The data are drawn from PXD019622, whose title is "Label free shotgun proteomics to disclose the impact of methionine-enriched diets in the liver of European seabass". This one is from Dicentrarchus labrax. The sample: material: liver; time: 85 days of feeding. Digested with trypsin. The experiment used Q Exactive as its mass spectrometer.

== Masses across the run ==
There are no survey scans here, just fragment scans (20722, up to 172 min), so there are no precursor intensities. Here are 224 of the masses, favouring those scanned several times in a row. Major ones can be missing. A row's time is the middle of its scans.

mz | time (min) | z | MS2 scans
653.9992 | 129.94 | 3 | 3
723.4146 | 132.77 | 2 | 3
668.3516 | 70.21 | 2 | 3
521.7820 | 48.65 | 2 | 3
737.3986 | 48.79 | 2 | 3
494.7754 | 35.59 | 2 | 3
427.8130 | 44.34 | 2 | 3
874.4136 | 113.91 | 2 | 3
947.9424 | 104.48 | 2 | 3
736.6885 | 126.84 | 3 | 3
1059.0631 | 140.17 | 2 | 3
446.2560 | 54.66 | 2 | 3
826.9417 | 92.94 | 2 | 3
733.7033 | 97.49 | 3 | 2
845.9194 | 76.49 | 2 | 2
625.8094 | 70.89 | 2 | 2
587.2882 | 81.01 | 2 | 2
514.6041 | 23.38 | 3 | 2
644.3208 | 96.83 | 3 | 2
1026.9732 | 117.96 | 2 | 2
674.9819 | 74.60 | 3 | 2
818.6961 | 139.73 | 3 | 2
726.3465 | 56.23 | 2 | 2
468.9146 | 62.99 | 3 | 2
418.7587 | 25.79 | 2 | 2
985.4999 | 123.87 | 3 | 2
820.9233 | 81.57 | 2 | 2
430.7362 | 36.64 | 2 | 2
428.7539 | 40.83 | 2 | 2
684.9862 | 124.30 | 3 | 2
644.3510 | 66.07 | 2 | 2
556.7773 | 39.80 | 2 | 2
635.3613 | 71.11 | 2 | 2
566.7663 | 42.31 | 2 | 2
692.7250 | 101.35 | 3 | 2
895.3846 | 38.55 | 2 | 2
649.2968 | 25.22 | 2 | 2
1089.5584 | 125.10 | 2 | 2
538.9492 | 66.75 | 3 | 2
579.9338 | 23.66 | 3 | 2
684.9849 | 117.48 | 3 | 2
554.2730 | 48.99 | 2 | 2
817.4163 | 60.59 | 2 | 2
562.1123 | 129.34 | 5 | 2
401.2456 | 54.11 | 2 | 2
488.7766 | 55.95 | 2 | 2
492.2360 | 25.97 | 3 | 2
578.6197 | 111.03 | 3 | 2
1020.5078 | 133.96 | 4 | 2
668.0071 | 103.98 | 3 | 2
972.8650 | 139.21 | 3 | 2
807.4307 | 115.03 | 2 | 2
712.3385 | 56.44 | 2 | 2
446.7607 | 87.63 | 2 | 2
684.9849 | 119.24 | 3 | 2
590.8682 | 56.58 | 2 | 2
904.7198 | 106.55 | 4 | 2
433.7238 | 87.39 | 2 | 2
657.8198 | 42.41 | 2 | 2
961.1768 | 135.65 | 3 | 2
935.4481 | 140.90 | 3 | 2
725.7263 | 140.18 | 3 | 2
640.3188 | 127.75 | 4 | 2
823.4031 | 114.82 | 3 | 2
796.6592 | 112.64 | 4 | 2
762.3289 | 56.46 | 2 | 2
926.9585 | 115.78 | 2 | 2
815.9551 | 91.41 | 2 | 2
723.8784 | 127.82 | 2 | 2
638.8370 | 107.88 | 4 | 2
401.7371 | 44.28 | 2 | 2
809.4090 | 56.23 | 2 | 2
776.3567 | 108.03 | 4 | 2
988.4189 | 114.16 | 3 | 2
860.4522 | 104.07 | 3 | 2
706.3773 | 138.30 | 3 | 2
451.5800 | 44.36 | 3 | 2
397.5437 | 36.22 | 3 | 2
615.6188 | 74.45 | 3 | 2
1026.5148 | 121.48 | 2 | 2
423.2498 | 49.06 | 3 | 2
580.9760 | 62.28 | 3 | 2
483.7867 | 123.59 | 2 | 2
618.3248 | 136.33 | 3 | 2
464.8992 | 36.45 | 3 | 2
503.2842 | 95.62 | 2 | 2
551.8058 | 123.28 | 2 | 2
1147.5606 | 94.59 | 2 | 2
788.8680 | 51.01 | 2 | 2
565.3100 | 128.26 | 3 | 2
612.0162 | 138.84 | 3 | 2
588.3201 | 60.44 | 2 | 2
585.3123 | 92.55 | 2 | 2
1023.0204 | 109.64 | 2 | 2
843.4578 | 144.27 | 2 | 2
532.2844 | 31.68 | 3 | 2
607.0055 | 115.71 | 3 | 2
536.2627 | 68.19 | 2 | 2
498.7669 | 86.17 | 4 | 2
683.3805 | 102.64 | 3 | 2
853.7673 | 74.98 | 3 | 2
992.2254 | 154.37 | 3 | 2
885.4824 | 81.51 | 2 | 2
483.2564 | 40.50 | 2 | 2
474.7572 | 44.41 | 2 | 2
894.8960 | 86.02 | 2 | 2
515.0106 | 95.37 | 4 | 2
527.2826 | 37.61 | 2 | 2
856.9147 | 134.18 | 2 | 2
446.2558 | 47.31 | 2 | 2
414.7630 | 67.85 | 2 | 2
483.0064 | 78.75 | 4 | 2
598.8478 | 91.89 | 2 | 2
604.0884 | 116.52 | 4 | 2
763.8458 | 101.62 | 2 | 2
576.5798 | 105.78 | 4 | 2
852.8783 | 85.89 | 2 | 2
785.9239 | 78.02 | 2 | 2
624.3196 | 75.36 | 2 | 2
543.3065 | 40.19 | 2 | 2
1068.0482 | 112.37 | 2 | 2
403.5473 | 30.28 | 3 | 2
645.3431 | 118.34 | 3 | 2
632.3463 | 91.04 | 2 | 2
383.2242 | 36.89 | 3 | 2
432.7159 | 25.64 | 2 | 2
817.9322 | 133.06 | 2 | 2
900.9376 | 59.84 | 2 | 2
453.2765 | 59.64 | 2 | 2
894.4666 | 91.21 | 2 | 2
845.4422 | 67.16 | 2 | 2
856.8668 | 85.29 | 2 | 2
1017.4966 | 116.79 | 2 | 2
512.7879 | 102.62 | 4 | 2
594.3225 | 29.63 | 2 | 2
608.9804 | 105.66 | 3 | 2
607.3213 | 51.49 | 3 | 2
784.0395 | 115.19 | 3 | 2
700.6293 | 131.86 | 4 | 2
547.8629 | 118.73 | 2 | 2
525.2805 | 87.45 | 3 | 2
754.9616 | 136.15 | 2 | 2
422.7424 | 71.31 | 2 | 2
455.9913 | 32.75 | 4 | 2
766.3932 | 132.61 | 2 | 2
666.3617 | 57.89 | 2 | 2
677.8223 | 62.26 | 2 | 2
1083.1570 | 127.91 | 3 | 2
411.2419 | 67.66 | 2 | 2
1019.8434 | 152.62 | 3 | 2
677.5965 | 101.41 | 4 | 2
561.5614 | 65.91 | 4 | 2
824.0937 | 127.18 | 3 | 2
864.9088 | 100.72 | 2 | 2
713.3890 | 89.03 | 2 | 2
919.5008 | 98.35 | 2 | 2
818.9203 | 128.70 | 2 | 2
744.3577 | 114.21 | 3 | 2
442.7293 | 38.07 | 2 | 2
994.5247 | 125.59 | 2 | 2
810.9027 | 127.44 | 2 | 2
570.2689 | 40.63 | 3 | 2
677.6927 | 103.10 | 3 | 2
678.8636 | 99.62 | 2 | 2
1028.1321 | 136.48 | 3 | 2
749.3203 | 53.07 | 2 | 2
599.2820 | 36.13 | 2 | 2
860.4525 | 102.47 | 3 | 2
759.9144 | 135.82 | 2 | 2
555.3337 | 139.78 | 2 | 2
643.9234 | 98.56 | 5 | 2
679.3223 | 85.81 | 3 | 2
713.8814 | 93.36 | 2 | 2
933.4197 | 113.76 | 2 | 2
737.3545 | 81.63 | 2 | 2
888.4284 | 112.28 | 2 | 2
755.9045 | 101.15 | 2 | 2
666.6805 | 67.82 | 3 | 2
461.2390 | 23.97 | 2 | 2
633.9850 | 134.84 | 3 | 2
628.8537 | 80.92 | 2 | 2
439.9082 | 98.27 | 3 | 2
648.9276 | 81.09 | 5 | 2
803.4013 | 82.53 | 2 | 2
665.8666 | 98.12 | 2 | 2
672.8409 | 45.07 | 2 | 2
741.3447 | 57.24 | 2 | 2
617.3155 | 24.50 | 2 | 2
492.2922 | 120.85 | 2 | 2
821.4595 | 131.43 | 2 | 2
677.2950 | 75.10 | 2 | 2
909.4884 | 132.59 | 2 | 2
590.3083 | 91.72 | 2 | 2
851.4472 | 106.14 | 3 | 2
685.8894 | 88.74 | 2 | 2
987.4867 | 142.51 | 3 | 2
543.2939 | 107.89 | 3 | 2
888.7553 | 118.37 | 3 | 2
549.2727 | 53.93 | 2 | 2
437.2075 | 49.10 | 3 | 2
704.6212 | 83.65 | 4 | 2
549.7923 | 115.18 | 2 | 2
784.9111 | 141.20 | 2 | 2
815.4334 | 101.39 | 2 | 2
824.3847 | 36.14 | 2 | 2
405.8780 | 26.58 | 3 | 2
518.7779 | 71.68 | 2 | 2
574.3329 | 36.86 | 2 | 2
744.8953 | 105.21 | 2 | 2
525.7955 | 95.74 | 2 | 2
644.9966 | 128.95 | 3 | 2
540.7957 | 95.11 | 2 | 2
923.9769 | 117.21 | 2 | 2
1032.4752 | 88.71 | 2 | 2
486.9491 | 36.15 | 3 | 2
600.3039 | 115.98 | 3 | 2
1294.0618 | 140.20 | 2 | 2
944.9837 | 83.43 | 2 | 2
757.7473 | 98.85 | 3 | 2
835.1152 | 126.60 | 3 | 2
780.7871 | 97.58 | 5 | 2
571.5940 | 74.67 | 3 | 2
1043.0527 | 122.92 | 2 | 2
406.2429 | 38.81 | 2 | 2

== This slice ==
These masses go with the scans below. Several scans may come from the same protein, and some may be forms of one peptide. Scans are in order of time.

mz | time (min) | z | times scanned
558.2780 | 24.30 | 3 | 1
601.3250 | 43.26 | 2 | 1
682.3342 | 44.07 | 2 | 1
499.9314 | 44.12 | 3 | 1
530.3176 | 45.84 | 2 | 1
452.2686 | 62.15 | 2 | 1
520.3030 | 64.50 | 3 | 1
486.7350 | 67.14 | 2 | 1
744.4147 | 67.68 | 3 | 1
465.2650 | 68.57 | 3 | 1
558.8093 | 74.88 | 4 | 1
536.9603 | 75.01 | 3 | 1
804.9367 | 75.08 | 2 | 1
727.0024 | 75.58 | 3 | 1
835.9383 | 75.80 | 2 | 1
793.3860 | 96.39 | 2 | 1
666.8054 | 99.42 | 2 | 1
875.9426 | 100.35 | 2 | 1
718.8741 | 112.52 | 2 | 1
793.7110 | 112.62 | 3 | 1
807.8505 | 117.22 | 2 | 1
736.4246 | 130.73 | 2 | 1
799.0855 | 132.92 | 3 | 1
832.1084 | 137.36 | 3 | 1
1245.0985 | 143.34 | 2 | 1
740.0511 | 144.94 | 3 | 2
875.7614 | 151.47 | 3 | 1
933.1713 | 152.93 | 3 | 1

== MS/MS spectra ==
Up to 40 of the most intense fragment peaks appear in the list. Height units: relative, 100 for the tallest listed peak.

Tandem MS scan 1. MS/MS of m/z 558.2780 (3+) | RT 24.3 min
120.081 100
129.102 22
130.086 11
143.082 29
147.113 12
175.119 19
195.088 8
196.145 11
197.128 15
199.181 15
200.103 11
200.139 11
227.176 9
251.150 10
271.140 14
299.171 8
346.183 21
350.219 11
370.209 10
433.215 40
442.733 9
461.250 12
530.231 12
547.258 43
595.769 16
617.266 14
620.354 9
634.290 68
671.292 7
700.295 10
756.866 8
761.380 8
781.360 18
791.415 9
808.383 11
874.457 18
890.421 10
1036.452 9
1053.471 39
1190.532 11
Plausible peptides:
  AAQVLHGGGTFSNSGNR: 99%
Protein: Choline/carnitine acyltransferase domain-containing protein (cratb, A0A8C4E9F1)
Ion assignments:
- imm. F, 120.081
- b2, 143.082
- y1, 175.119
- internal HG, 195.088
- internal AQ, 200.103
- internal LH, 251.150
- b3, 271.140
- internal AQV, 299.171
- y3, 346.183
- internal VLH, 350.219
- b4, 370.209
- y4, 433.215
- y5-NH3, 530.231
- y5, 547.258
- y12 2+, 595.769
- y6-NH3, 617.266
- b6, 620.354
- y6, 634.290
- y15-H2O 2+, 756.866
- y7, 781.360
- b9, 791.415
- b10-H2O, 874.457
- y11-NH3, 1036.452
- y11, 1053.471
- y12, 1190.532

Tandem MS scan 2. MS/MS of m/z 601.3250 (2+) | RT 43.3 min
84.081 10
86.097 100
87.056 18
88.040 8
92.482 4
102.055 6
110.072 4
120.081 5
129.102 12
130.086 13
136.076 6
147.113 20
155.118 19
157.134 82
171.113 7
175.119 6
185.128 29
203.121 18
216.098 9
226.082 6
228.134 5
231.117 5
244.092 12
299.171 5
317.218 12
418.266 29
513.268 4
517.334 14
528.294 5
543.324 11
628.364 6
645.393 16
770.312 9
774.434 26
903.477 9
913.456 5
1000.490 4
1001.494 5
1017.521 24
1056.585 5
Plausible peptides:
  ALNEEQVTGIK: 99%
Protein: Eukaryotic translation initiation factor 5A (LOC127361630, A0A8P4KCQ4)
Ion assignments:
- imm. K-NH3, 84.081
- imm. L/I, 86.097
- imm. N, 87.056
- imm. E, 102.055
- y1-H2O, 129.102
- y1-NH3, 130.086
- y1, 147.113
- a2, 157.134
- internal GI, 171.113
- b2, 185.128
- internal NE-CO, 216.098
- internal NE-H2O, 226.082
- internal LN, 228.134
- internal NE, 244.092
- b3, 299.171
- y3, 317.218
- y4, 418.266
- y5, 517.334
- y6-NH3, 628.364
- y6, 645.393
- y7, 774.434
- y8, 903.477
- y9-NH3, 1000.490
- y9, 1017.521

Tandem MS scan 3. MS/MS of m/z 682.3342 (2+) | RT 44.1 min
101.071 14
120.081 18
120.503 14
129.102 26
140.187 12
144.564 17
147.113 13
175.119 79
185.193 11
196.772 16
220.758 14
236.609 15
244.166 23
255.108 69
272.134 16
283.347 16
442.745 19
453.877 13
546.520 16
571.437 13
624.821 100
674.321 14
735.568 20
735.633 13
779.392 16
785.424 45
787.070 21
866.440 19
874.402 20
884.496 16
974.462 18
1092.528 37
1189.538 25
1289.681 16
Plausible peptides:
  DRPEFTQLSDR: 99%
Protein: Enoyl-[acyl-carrier-protein] reductase, mitochondrial (mecr, A0A8C4F5Y5)
Ion assignments:
- imm. Q, 101.071
- imm. F, 120.081
- y1, 175.119
- b2-NH3, 255.108
- b2, 272.134
- y10 2+, 624.821
- y7, 866.440
- b7, 874.402
- y9, 1092.528
- b10, 1189.538

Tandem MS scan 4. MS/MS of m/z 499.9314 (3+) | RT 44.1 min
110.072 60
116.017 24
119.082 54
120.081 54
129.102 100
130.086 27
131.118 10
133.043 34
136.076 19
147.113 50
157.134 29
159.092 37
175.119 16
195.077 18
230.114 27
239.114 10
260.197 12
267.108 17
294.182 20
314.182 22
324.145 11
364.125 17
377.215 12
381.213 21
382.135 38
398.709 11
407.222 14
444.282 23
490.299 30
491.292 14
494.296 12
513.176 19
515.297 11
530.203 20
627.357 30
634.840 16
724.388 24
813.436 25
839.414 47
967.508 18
Plausible peptides:
  TQSTIKN[Deamidated]TELSFK: 99%
Protein: Cellular retinoic acid-binding protein 1 (A0A8C4EBW9)
Ion assignments:
- imm. F, 120.081
- y1-H2O, 129.102
- y1-NH3, 130.086
- y1, 147.113
- b2, 230.114
- y2, 294.182
- y3, 381.213
- y4, 494.296
- y11 2+, 634.840
- y6, 724.388
- y7, 839.414
- y8, 967.508

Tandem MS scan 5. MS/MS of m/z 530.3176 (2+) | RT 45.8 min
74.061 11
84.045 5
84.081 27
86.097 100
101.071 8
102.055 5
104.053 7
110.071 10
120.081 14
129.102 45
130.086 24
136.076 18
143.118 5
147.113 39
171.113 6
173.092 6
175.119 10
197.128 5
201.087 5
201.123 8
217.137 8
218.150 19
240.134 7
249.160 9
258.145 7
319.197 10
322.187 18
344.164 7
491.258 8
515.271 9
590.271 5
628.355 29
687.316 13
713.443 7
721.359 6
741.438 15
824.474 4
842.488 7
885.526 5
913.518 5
Plausible peptides:
  RWTALITAK: 99%
Protein: Acid ceramidase (asah1b, A0A8C4IGN0)
Ion assignments:
- imm. T, 74.061
- imm. K-NH3, 84.081
- imm. L/I, 86.097
- y1-H2O, 129.102
- y1-NH3, 130.086
- y1, 147.113
- internal TA, 173.092
- y2-NH3, 201.123
- y2, 218.150
- y3, 319.197
- b4, 515.271
- b5, 628.355
- a6, 713.443
- b6, 741.438
- b7-H2O, 824.474
- b7, 842.488
- y8-H2O, 885.526
- b8, 913.518

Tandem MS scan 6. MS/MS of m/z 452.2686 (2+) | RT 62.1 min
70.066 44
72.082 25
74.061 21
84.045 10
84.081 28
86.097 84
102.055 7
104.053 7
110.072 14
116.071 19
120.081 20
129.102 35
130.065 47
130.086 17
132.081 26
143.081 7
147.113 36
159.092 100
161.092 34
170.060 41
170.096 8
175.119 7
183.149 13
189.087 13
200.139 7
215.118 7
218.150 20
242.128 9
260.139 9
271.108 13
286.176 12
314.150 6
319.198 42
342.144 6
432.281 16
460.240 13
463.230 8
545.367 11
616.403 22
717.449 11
Compared with scan 5, the neutral mass is about 156.10 Da lighter. Shared peaks include that scan's y1, y2 and y3.
Plausible peptides:
  WTALITAK: 99%
Protein: Acid ceramidase (asah1b, A0A8C4IGN0)
Ion assignments:
- imm. T, 74.061
- imm. K-NH3, 84.081
- imm. L/I, 86.097
- y1-H2O, 129.102
- y1-NH3, 130.086
- y1, 147.113
- imm. W, 159.092
- y2-H2O, 200.139
- y2, 218.150
- a2, 260.139
- internal TAL, 286.176
- y3, 319.198
- y4, 432.281
- y5, 545.367
- y6, 616.403
- y7, 717.449

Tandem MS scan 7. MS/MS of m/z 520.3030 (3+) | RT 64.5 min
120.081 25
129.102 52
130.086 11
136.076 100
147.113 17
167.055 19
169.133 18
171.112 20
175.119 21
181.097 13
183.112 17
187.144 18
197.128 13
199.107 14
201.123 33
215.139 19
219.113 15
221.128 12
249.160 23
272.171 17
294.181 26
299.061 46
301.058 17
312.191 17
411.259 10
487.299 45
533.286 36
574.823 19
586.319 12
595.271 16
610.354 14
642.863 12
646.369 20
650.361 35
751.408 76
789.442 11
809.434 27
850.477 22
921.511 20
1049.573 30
Plausible peptides:
  VPTLVGAAVTYSKPR: 99%
Protein: ATP synthase subunit g (LOC127364673, A0A8P4G5E7)
Ion assignments:
- imm. Y, 136.076
- a2, 169.133
- internal AV, 171.112
- y1, 175.119
- internal PT-H2O, 181.097
- internal VT-H2O, 183.112
- internal TL-CO, 187.144
- b2, 197.128
- internal PT, 199.107
- internal VT, 201.123
- internal TL, 215.139
- y2, 272.171
- internal PTL-H2O, 294.181
- internal PTL, 312.191
- b4, 411.259
- y4, 487.299
- y11 2+, 574.823
- y5, 650.361
- y6, 751.408
- y7, 850.477
- y8, 921.511
- y10, 1049.573

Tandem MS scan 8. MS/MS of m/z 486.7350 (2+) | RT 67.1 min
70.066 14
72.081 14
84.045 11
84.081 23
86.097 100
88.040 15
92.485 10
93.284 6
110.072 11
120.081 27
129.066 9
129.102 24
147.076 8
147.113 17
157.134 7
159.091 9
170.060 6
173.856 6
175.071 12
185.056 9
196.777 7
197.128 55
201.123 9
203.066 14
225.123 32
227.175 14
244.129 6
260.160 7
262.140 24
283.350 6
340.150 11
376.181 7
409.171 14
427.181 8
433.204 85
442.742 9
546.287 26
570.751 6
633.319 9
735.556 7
Plausible peptides:
  VPEGVDDGGK: 55%
Protein: Condensin-2 complex subunit H2 (ncaph2, A0A8C4FDF1), if the peptide is right
Ion assignments:
- imm. P, 70.066
- imm. V, 72.081
- imm. E-H2O, 84.045
- imm. K-NH3, 84.081
- imm. D, 88.040
- y1-H2O, 129.102
- y1, 147.113
- b2, 197.128
- y3-NH3, 244.129
- y4, 376.181

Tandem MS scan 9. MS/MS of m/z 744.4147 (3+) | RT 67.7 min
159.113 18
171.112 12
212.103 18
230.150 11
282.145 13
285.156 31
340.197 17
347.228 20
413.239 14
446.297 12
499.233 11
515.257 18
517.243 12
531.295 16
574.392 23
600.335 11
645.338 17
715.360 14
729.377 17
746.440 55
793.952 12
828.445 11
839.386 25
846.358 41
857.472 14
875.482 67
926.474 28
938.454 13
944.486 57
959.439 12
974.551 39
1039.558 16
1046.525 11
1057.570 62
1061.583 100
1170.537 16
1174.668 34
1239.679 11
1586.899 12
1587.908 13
Plausible peptides:
  IGNMTKPTTIISVEGDKVTVK: 99%
Protein: Cellular retinoic acid-binding protein 1 (A0A8C4EBW9)
Ion assignments:
- b2, 171.112
- internal TK, 230.150
- b3, 285.156
- y3, 347.228
- internal PTTI, 413.239
- y4, 446.297
- b5-H2O, 499.233
- b5, 517.243
- y10 2+, 531.295
- y5, 574.392
- b6, 645.338
- y7, 746.440
- y15 2+, 793.952
- y8-H2O, 857.472
- y8, 875.482
- b9-H2O, 926.474
- b9, 944.486
- y9, 974.551
- b10-H2O, 1039.558
- b10, 1057.570
- y10, 1061.583
- y11, 1174.668
- b12-H2O, 1239.679
- y15, 1586.899
- y15 iso1, 1587.908

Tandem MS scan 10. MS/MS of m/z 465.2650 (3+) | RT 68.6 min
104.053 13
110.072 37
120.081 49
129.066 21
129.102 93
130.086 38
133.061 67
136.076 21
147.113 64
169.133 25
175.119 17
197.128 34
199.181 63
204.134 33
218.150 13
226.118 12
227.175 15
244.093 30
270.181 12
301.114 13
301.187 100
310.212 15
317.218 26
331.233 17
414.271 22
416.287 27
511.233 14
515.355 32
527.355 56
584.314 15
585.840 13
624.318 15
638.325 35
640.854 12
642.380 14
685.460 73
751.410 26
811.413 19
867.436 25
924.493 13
Plausible peptides:
  ILDKIEHMLPGK: 90%
Protein: Mitochondrial pyruvate carrier (A0A8C4F692)
Ion assignments:
- imm. M, 104.053
- imm. H, 110.072
- y1-H2O, 129.102
- y1-NH3, 130.086
- y1, 147.113
- a2, 199.181
- y2, 204.134
- b2, 227.175
- y3, 301.187
- y4, 414.271
- internal IEHM, 511.233
- y10 2+, 584.314
- y11 2+, 640.854
- y7, 811.413
- y8, 924.493

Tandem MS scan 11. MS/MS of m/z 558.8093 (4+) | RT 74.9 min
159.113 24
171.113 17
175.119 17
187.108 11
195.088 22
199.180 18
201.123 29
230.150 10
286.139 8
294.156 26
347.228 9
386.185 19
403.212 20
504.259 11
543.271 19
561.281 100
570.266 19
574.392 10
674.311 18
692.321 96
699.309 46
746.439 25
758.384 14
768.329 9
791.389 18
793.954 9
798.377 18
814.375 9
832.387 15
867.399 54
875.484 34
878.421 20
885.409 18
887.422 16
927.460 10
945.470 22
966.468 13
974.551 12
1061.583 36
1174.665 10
Relative to scan 9, this peptide measures about 0.99 Da heavier. The peaks in common include that scan's y3, y5, y7, y8, y9, y10, y11 and y15 2+. Moved by the same mass: that scan's b3 to 286.139, b9 to 945.470.
Plausible peptides:
  IGN[Deamidated]MTKPTTIISVEGDKVTVK: 98%
Protein: Cellular retinoic acid-binding protein 1 (A0A8C4EBW9)
Ion assignments:
- b2, 171.113
- b3, 286.139
- y3, 347.228
- y5, 574.392
- y7, 746.439
- y15 2+, 793.954
- y8, 875.484
- b9-H2O, 927.460
- b9, 945.470
- y9, 974.551
- y10, 1061.583
- y11, 1174.665

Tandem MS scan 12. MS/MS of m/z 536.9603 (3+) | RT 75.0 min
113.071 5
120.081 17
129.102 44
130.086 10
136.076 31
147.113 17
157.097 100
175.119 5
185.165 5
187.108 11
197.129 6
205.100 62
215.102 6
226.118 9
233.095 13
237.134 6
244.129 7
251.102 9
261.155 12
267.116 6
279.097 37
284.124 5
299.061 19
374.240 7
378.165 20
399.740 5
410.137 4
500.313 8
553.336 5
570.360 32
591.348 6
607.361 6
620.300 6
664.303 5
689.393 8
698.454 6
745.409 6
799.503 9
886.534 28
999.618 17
Plausible peptides:
  TMYDVLSTKPVLNK: 99%
Protein: Acid ceramidase (asah1b, A0A8C4IGN0)
Ion assignments:
- y1-H2O, 129.102
- y1-NH3, 130.086
- imm. Y, 136.076
- y1, 147.113
- internal DV-CO, 187.108
- internal PV, 197.129
- a2, 205.100
- internal DV, 215.102
- b2, 233.095
- y2-NH3, 244.129
- internal YD-CO, 251.102
- y2, 261.155
- internal YD, 279.097
- y3, 374.240
- internal YDV, 378.165
- internal MYD, 410.137
- y9 2+, 500.313
- y5-NH3, 553.336
- y5, 570.360
- y11 2+, 607.361
- y6, 698.454
- y13-H2O 2+, 745.409
- y7, 799.503
- y8, 886.534
- y9, 999.618

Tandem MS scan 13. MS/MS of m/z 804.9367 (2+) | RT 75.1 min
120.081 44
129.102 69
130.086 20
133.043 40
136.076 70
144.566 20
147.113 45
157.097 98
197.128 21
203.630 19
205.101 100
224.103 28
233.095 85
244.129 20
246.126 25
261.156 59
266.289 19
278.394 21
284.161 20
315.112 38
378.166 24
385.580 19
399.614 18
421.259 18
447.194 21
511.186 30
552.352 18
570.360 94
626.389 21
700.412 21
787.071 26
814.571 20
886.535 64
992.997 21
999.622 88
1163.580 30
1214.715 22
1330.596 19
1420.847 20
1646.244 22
The same neutral mass as scan 12, in a different charge state and at about the same time. Shared peaks include that scan's b2, y1, y2, y5, y8 and y9.
Plausible peptides:
  TMYDVLSTKPVLNK: 99%
Protein: Acid ceramidase (asah1b, A0A8C4IGN0)
Ion assignments:
- y1-H2O, 129.102
- y1-NH3, 130.086
- imm. Y, 136.076
- y1, 147.113
- internal PV, 197.128
- a2, 205.101
- b2, 233.095
- y2-NH3, 244.129
- y2, 261.156
- internal YDV, 378.166
- b4, 511.186
- y5, 570.360
- y8, 886.535
- y9, 999.622

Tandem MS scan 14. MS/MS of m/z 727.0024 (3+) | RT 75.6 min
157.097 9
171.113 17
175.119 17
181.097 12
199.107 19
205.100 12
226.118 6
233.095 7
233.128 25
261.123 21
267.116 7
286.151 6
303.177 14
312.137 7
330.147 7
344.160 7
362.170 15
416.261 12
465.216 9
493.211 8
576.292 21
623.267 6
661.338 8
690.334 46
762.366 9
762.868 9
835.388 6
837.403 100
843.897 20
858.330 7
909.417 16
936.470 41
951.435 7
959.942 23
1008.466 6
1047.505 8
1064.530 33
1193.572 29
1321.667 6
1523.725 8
Plausible peptides: none found

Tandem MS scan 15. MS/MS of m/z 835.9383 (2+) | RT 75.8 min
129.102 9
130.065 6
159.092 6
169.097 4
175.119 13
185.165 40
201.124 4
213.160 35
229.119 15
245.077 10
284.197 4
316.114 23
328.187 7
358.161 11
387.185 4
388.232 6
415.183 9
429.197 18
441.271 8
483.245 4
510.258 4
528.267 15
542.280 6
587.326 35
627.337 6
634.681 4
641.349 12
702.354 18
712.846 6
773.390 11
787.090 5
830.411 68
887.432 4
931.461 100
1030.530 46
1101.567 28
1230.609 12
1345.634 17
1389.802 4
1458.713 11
Plausible peptides:
  LVLDEAVTGADAQNVR: 99%
Protein: Anamorsin (CIAPIN1, A0A8C4EU86)
Ion assignments:
- y1, 175.119
- a2, 185.165
- internal VT, 201.124
- b2, 213.160
- internal LD, 229.119
- internal DE, 245.077
- internal DEA, 316.114
- internal VLD, 328.187
- internal LDE, 358.161
- y3, 388.232
- internal DEAV, 415.183
- internal LDEA, 429.197
- b4, 441.271
- y11-H2O 2+, 542.280
- y5, 587.326
- b6, 641.349
- y6, 702.354
- y7, 773.390
- y8, 830.411
- y9, 931.461
- y10, 1030.530
- y11, 1101.567
- y12, 1230.609
- y13, 1345.634
- y14, 1458.713

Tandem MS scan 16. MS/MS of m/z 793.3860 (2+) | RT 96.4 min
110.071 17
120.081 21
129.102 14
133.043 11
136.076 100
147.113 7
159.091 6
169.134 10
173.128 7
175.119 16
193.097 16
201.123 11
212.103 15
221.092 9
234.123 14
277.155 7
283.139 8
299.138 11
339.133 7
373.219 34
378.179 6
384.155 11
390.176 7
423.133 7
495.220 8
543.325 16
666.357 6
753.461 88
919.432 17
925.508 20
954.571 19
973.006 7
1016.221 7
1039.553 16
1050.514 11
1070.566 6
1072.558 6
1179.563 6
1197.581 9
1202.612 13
Plausible peptides:
  GYYYNGDPLGLPTR: 99%
Protein: Ubiquitin-like modifier-activating enzyme ATG7 (atg7, A0A8C4E6X8)
Ion assignments:
- imm. Y, 136.076
- y1, 175.119
- a2, 193.097
- b2, 221.092
- y3, 373.219
- b3, 384.155
- y5, 543.325
- y7, 753.461
- y9, 925.508
- y10, 1039.553
- y11, 1202.612

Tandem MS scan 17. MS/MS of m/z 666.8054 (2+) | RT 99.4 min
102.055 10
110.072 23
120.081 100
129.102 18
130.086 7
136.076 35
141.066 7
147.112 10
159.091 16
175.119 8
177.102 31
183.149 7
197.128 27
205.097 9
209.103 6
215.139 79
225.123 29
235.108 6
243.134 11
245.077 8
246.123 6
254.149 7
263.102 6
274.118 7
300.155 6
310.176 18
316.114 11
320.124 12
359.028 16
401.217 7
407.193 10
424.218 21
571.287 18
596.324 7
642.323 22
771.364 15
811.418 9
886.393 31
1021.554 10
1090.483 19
Plausible peptides:
  ELGFDEAFNYK: 90%
Protein: Prostaglandin reductase 1 (LOC127379317, A0A8C4EBN5)
Ion assignments:
- a1, 102.055
- imm. F, 120.081
- y1-H2O, 129.102
- y1-NH3, 130.086
- imm. Y, 136.076
- y1, 147.112
- internal GF-CO, 177.102
- internal GF, 205.097
- a2, 215.139
- b2-H2O, 225.123
- internal FD-CO, 235.108
- b2, 243.134
- internal DE, 245.077
- internal FD, 263.102
- b3, 300.155
- y2, 310.176
- internal DEA, 316.114
- internal GFD, 320.124
- y3-NH3, 407.193
- y3, 424.218
- y4, 571.287
- y5, 642.323
- y6, 771.364
- y7, 886.393
- y9, 1090.483

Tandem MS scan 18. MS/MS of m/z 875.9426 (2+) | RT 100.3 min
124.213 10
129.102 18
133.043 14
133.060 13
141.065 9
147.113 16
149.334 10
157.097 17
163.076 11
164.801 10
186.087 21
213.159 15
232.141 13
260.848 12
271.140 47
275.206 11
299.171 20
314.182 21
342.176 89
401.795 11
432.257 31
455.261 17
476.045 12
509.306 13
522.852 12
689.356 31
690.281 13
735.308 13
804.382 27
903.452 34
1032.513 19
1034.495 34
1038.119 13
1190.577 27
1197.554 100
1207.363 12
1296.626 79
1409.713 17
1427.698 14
Plausible peptides:
  GVNAIVYMVDAADREK: 99%
Protein: ADP-ribosylation factor-like protein 8B (ARL8B, E6ZFP0)
Ion assignments:
- a2, 129.102
- y1, 147.113
- b2, 157.097
- internal NA, 186.087
- internal IV, 213.159
- b3, 271.140
- internal NAI, 299.171
- a4, 314.182
- b4, 342.176
- y3, 432.257
- b5, 455.261
- y6, 689.356
- y7, 804.382
- y8, 903.452
- y9, 1034.495
- y10, 1197.554
- y11, 1296.626
- y12, 1409.713

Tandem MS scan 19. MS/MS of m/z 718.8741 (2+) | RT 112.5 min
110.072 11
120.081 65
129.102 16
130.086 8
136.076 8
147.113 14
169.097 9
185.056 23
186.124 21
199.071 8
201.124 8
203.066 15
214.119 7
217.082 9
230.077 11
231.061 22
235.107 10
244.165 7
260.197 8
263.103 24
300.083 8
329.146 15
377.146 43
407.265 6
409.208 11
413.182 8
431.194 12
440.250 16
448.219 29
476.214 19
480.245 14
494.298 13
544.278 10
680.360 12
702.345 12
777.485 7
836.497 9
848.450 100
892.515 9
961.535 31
Plausible peptides:
  FDNVLPASLAFDK: 99%
Protein: Ubiquitin-like modifier-activating enzyme ATG7 (atg7, A0A8C4E6X8)
Ion assignments:
- imm. F, 120.081
- y1-H2O, 129.102
- y1-NH3, 130.086
- y1, 147.113
- internal PA, 169.097
- internal NV-CO, 186.124
- internal SL, 201.124
- internal NV, 214.119
- internal DN, 230.077
- a2, 235.107
- b2, 263.103
- internal DNV, 329.146
- b3, 377.146
- y3, 409.208
- internal PASLA, 440.250
- a4, 448.219
- b4, 476.214
- y4, 480.245
- y6, 680.360
- y8, 848.450
- y9, 961.535

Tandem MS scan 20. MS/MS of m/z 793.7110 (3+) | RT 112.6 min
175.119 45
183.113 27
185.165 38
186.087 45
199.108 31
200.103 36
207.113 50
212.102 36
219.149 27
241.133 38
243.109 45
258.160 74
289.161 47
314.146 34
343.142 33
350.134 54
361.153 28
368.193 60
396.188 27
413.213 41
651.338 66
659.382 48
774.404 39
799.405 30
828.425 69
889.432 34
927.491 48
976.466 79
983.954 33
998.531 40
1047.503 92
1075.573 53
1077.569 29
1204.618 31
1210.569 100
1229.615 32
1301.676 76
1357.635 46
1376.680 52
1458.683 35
Plausible peptides: not identified

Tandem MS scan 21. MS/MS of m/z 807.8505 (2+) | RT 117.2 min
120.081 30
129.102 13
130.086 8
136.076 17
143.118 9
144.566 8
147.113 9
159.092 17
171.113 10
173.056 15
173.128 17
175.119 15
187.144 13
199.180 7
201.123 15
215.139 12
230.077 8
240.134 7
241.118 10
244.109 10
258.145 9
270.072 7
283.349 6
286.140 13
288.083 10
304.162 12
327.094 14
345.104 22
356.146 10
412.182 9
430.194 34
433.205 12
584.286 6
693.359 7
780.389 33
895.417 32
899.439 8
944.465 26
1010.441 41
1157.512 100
Plausible peptides:
  GDDGIFDDSFIEER: 99%
Protein: Sorting nexin 3 (snx3, A0A8P4GB98)
Ion assignments:
- imm. F, 120.081
- internal GI-CO, 143.118
- internal GI, 171.113
- b2, 173.056
- y1, 175.119
- b3-H2O, 270.072
- internal DGI, 286.140
- b3, 288.083
- y2, 304.162
- b4-H2O, 327.094
- b4, 345.104
- y3, 433.205
- y5, 693.359
- y6, 780.389
- y7, 895.417
- y8, 1010.441
- y9, 1157.512

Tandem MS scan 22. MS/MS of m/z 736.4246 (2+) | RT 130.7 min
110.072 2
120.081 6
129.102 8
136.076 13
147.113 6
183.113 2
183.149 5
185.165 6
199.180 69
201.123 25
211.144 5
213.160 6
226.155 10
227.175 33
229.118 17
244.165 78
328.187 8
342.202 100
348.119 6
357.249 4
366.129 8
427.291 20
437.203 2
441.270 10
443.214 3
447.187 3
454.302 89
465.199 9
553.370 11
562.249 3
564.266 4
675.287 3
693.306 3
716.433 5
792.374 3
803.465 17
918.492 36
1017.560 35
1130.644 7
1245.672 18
Plausible peptides:
  LLDIVDSYVPLPK: 99%
Protein: Elongation factor Tu (tufm, A0A8P4GFF2)
Ion assignments:
- y1-H2O, 129.102
- imm. Y, 136.076
- y1, 147.113
- internal PL-CO, 183.149
- internal IV-CO, 185.165
- a2, 199.180
- internal LD-CO, 201.123
- internal PL, 211.144
- internal IV, 213.160
- y2-H2O, 226.155
- b2, 227.175
- internal LD, 229.118
- y2, 244.165
- internal DIV, 328.187
- b3, 342.202
- internal DSY-H2O, 348.119
- y3, 357.249
- internal DSY, 366.129
- internal LDIV, 441.270
- internal DIVD, 443.214
- y4, 454.302
- internal VDSY, 465.199
- y5, 553.370
- y6, 716.433
- y7, 803.465
- y8, 918.492
- y9, 1017.560
- y10, 1130.644
- y11, 1245.672

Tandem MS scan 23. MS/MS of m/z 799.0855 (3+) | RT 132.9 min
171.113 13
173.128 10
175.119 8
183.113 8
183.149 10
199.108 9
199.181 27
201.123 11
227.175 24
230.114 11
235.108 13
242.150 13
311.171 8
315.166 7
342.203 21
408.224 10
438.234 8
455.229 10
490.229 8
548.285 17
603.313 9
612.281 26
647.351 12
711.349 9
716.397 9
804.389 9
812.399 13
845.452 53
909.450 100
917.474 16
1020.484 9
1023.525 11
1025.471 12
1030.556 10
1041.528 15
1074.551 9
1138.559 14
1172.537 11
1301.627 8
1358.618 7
Plausible peptides:
  LLDFGGLSNLQVTQPTVGM[Oxidation]NFK: 99%
Protein: Small ribosomal subunit protein eS17 (zgc:114188, A0A8P4KQ87)
Ion assignments:
- internal GL, 171.113
- internal LS-CO, 173.128
- internal LS-H2O, 183.113
- internal PT, 199.108
- a2, 199.181
- internal LS, 201.123
- b2, 227.175
- internal TQ, 230.114
- internal LQ, 242.150
- internal LSN, 315.166
- b3, 342.203
- y3, 408.224
- y8 2+, 455.229
- y5-CH4SO, 548.285
- b6, 603.313
- y5, 612.281
- y6-CH4SO, 647.351
- y6, 711.349
- b7, 716.397
- y7, 812.399
- y8-CH4SO, 845.452
- y8, 909.450
- b9, 917.474
- y9-NH3, 1020.484
- b10, 1030.556
- y10, 1138.559

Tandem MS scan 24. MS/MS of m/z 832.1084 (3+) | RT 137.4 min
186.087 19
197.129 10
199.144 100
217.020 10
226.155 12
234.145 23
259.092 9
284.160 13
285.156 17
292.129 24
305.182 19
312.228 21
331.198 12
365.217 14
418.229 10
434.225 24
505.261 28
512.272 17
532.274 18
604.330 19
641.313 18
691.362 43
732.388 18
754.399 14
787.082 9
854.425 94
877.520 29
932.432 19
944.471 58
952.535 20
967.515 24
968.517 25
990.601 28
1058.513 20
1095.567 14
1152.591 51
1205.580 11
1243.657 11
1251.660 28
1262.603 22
Plausible peptides:
  VVLPVSVEEYQVGQLYSVAEASK: 99%
Protein: Phosphatidylinositol transfer protein beta isoform (pitpnb, A0A8P4G550)
Ion assignments:
- internal GQ, 186.087
- internal PV, 197.129
- b2, 199.144
- y2, 234.145
- internal EE, 259.092
- internal PVS, 284.160
- internal QVG, 285.156
- internal YQ, 292.129
- y3, 305.182
- b3, 312.228
- y4, 434.225
- y5, 505.261
- internal PVSVE, 512.272
- y6, 604.330
- internal PVSVEE, 641.313
- y7, 691.362
- y8, 854.425
- b9, 952.535
- y9, 967.515
- y9 iso1, 968.517
- y10, 1095.567
- y11, 1152.591
- b11, 1243.657
- y12, 1251.660

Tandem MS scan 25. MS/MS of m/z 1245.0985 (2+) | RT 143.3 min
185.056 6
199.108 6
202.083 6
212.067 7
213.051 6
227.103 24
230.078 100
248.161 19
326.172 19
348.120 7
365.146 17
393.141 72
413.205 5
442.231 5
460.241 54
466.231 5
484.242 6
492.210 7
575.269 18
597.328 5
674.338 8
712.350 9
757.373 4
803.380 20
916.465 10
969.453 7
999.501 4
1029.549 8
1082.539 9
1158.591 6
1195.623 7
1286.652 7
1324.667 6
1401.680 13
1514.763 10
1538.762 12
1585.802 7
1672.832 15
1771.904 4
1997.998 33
Plausible peptides:
  DNYVPEVSALDQELIEVDPDTK: 99%
Protein: Small ribosomal subunit protein eS17 (zgc:114188, A0A8P4KQ87)
Ion assignments:
- internal PE-CO, 199.108
- a2, 202.083
- b2-H2O, 212.067
- b2-NH3, 213.051
- internal PE, 227.103
- b2, 230.078
- y2, 248.161
- internal VPE, 326.172
- a3, 365.146
- b3, 393.141
- internal PEVS, 413.205
- y4-H2O, 442.231
- y4, 460.241
- internal PEVSA, 484.242
- b4, 492.210
- y5, 575.269
- internal PEVSAL, 597.328
- y6, 674.338
- y7, 803.380
- y8, 916.465
- y18 2+, 999.501
- y9, 1029.549
- y10, 1158.591
- y11, 1286.652
- y12, 1401.680
- y13, 1514.763
- y14, 1585.802
- y15, 1672.832
- y16, 1771.904
- y18, 1997.998

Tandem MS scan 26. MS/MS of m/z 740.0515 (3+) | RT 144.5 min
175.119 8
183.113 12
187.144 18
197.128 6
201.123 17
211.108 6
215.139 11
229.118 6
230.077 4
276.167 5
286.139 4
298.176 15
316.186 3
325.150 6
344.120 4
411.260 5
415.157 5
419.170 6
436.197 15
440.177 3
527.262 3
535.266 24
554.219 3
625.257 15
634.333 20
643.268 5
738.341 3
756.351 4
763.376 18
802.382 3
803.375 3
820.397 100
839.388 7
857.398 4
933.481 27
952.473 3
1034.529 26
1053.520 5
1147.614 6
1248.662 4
Plausible peptides:
  EVNDNALTLTLTIGEVVC[Carbamidomethyl]TR: 99%
Protein: Cellular retinoic acid-binding protein 1 (A0A8C4EBW9)
Ion assignments:
- y1, 175.119
- internal LT-CO, 187.144
- internal LT-H2O, 197.128
- a2, 201.123
- b2-H2O, 211.108
- internal LT, 215.139
- b2, 229.118
- internal ND, 230.077
- y2, 276.167
- internal GEV, 286.139
- internal TLT-H2O, 298.176
- internal TLT, 316.186
- b3-H2O, 325.150
- internal NDN, 344.120
- internal NDNA, 415.157
- y3-NH3, 419.170
- y3, 436.197
- b4-H2O, 440.177
- y4, 535.266
- b5-H2O, 554.219
- b6-H2O, 625.257
- y5, 634.333
- b6, 643.268
- b7-H2O, 738.341
- b7, 756.351
- y6, 763.376
- y7-H2O, 802.382
- y7-NH3, 803.375
- y7, 820.397
- b8-H2O, 839.388
- b8, 857.398
- y8, 933.481
- b9-H2O, 952.473
- y9, 1034.529
- b10-H2O, 1053.520
- y10, 1147.614
- y11, 1248.662

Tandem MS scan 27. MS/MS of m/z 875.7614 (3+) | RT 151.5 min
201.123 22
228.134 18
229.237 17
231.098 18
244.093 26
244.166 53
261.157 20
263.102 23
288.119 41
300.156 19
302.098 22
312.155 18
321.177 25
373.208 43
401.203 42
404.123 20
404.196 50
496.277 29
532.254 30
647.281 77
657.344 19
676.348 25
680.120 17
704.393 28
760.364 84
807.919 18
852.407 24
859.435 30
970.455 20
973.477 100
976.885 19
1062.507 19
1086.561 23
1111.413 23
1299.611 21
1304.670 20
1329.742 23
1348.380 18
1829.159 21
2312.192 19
Plausible peptides:
  TEGLITGENFMQAFLNVLDQC[Carbamidomethyl]PK: 99%
Protein: Eukaryotic translation initiation factor 4 gamma 2 (eif4g2b, A0A8C4NTB9)
Ion assignments:
- internal LN, 228.134
- b2, 231.098
- internal EN, 244.093
- y2, 244.166
- internal FL, 261.157
- b3, 288.119
- internal EGL, 300.156
- a4, 373.208
- b4, 401.203
- internal DQC[Carbamidomethyl], 404.123
- y3, 404.196
- b5-H2O, 496.277
- y4, 532.254
- y5, 647.281
- y6, 760.364
- y7, 859.435
- y8, 973.477
- b10, 1062.507
- y9, 1086.561
- y11, 1304.670

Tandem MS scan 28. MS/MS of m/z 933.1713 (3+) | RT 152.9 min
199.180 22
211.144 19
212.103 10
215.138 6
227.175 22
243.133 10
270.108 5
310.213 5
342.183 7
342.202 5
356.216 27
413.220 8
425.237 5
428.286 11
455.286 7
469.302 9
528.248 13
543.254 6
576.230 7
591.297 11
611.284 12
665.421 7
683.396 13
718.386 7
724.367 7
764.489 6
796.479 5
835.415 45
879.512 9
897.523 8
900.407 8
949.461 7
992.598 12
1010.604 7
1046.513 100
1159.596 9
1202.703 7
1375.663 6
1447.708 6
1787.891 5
Plausible peptides:
  LIELVDITLPLMADTLPNPFSDEIK: 99%
Protein: Acid ceramidase (asah1b, A0A8C4IGN0)
Ion assignments:
- a2, 199.180
- internal LP, 211.144
- internal PN, 212.103
- internal IT, 215.138
- b2, 227.175
- internal IE, 243.133
- internal PLM, 342.183
- internal ELV, 342.202
- b3, 356.216
- internal PLMA, 413.220
- internal IELV, 455.286
- b4, 469.302
- internal PLMAD, 528.248
- internal PNPFS, 543.254
- internal PFSDE, 576.230
- y5, 591.297
- b6, 683.396
- b7, 796.479
- y7, 835.415
- b8-H2O, 879.512
- b8, 897.523
- y8, 949.461
- b9-H2O, 992.598
- b9, 1010.604
- y9, 1046.513
- y10, 1159.596
- y12, 1375.663
- y16, 1787.891

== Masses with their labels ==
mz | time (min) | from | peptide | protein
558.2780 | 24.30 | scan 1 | AAQVLHGGGTFSNSGNR | cratb
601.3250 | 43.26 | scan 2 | ALNEEQVTGIK | Eukaryotic translation initiation factor 5A (A0A8P4KCQ4)
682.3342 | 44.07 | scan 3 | DRPEFTQLSDR | mecr
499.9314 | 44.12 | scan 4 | TQSTIKN[Deamidated]TELSFK | Cellular retinoic acid-binding protein 1 (A0A8C4EBW9)
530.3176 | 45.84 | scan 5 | RWTALITAK | asah1b
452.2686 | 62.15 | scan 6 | WTALITAK | asah1b
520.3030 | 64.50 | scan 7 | VPTLVGAAVTYSKPR | ATP synthase subunit g (A0A8P4G5E7)
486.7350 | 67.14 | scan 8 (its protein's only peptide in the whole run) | VPEGVDDGGK (uncertain) | ncaph2, if the peptide is right (rests on one peptide)
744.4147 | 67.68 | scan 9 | IGNMTKPTTIISVEGDKVTVK | Cellular retinoic acid-binding protein 1 (A0A8C4EBW9)
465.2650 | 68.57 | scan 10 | ILDKIEHMLPGK | Mitochondrial pyruvate carrier (A0A8C4F692)
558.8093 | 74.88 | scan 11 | IGN[Deamidated]MTKPTTIISVEGDKVTVK | Cellular retinoic acid-binding protein 1 (A0A8C4EBW9)
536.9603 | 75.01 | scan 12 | TMYDVLSTKPVLNK | asah1b
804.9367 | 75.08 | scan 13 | TMYDVLSTKPVLNK | asah1b
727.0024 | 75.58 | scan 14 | unlabelled | -
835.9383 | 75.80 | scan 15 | LVLDEAVTGADAQNVR | CIAPIN1
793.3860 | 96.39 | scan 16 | GYYYNGDPLGLPTR | atg7
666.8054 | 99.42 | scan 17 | ELGFDEAFNYK | Prostaglandin reductase 1 (A0A8C4EBN5)
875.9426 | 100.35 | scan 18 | GVNAIVYMVDAADREK | ARL8B
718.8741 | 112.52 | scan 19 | FDNVLPASLAFDK | atg7
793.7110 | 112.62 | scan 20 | unlabelled | -
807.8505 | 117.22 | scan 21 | GDDGIFDDSFIEER | snx3
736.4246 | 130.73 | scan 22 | LLDIVDSYVPLPK | tufm
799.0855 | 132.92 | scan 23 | LLDFGGLSNLQVTQPTVGM[Oxidation]NFK | Small ribosomal subunit protein eS17 (A0A8P4KQ87)
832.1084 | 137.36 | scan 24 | VVLPVSVEEYQVGQLYSVAEASK | pitpnb
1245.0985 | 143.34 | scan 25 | DNYVPEVSALDQELIEVDPDTK | Small ribosomal subunit protein eS17 (A0A8P4KQ87)
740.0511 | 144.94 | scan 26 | EVNDNALTLTLTIGEVVC[Carbamidomethyl]TR | Cellular retinoic acid-binding protein 1 (A0A8C4EBW9)
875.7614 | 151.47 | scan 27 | TEGLITGENFMQAFLNVLDQC[Carbamidomethyl]PK | eif4g2b
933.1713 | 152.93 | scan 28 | LIELVDITLPLMADTLPNPFSDEIK | asah1b

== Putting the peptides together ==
- Scans 4, 9, 11 and 26: 3 peptides of Cellular retinoic acid-binding protein 1 (A0A8C4EBW9). These scans cover residues 91-124 and 166-185 of its 191 residues.
- Scans 5, 6, 12, 13 and 28: 4 peptides of Acid ceramidase (asah1b, A0A8C4IGN0). These scans cover residues 58-66, 90-114 and 350-363 of its 392 residues.
- Scans 16 and 19: 2 peptides of Ubiquitin-like modifier-activating enzyme ATG7 (atg7, A0A8C4E6X8). These scans cover residues 53-66 and 650-662 of its 720 residues.
- Scans 23 and 25: 2 peptides of Small ribosomal subunit protein eS17 (zgc:114188, A0A8P4KQ87). These scans cover residues 82-103 and 108-129 of its 134 residues.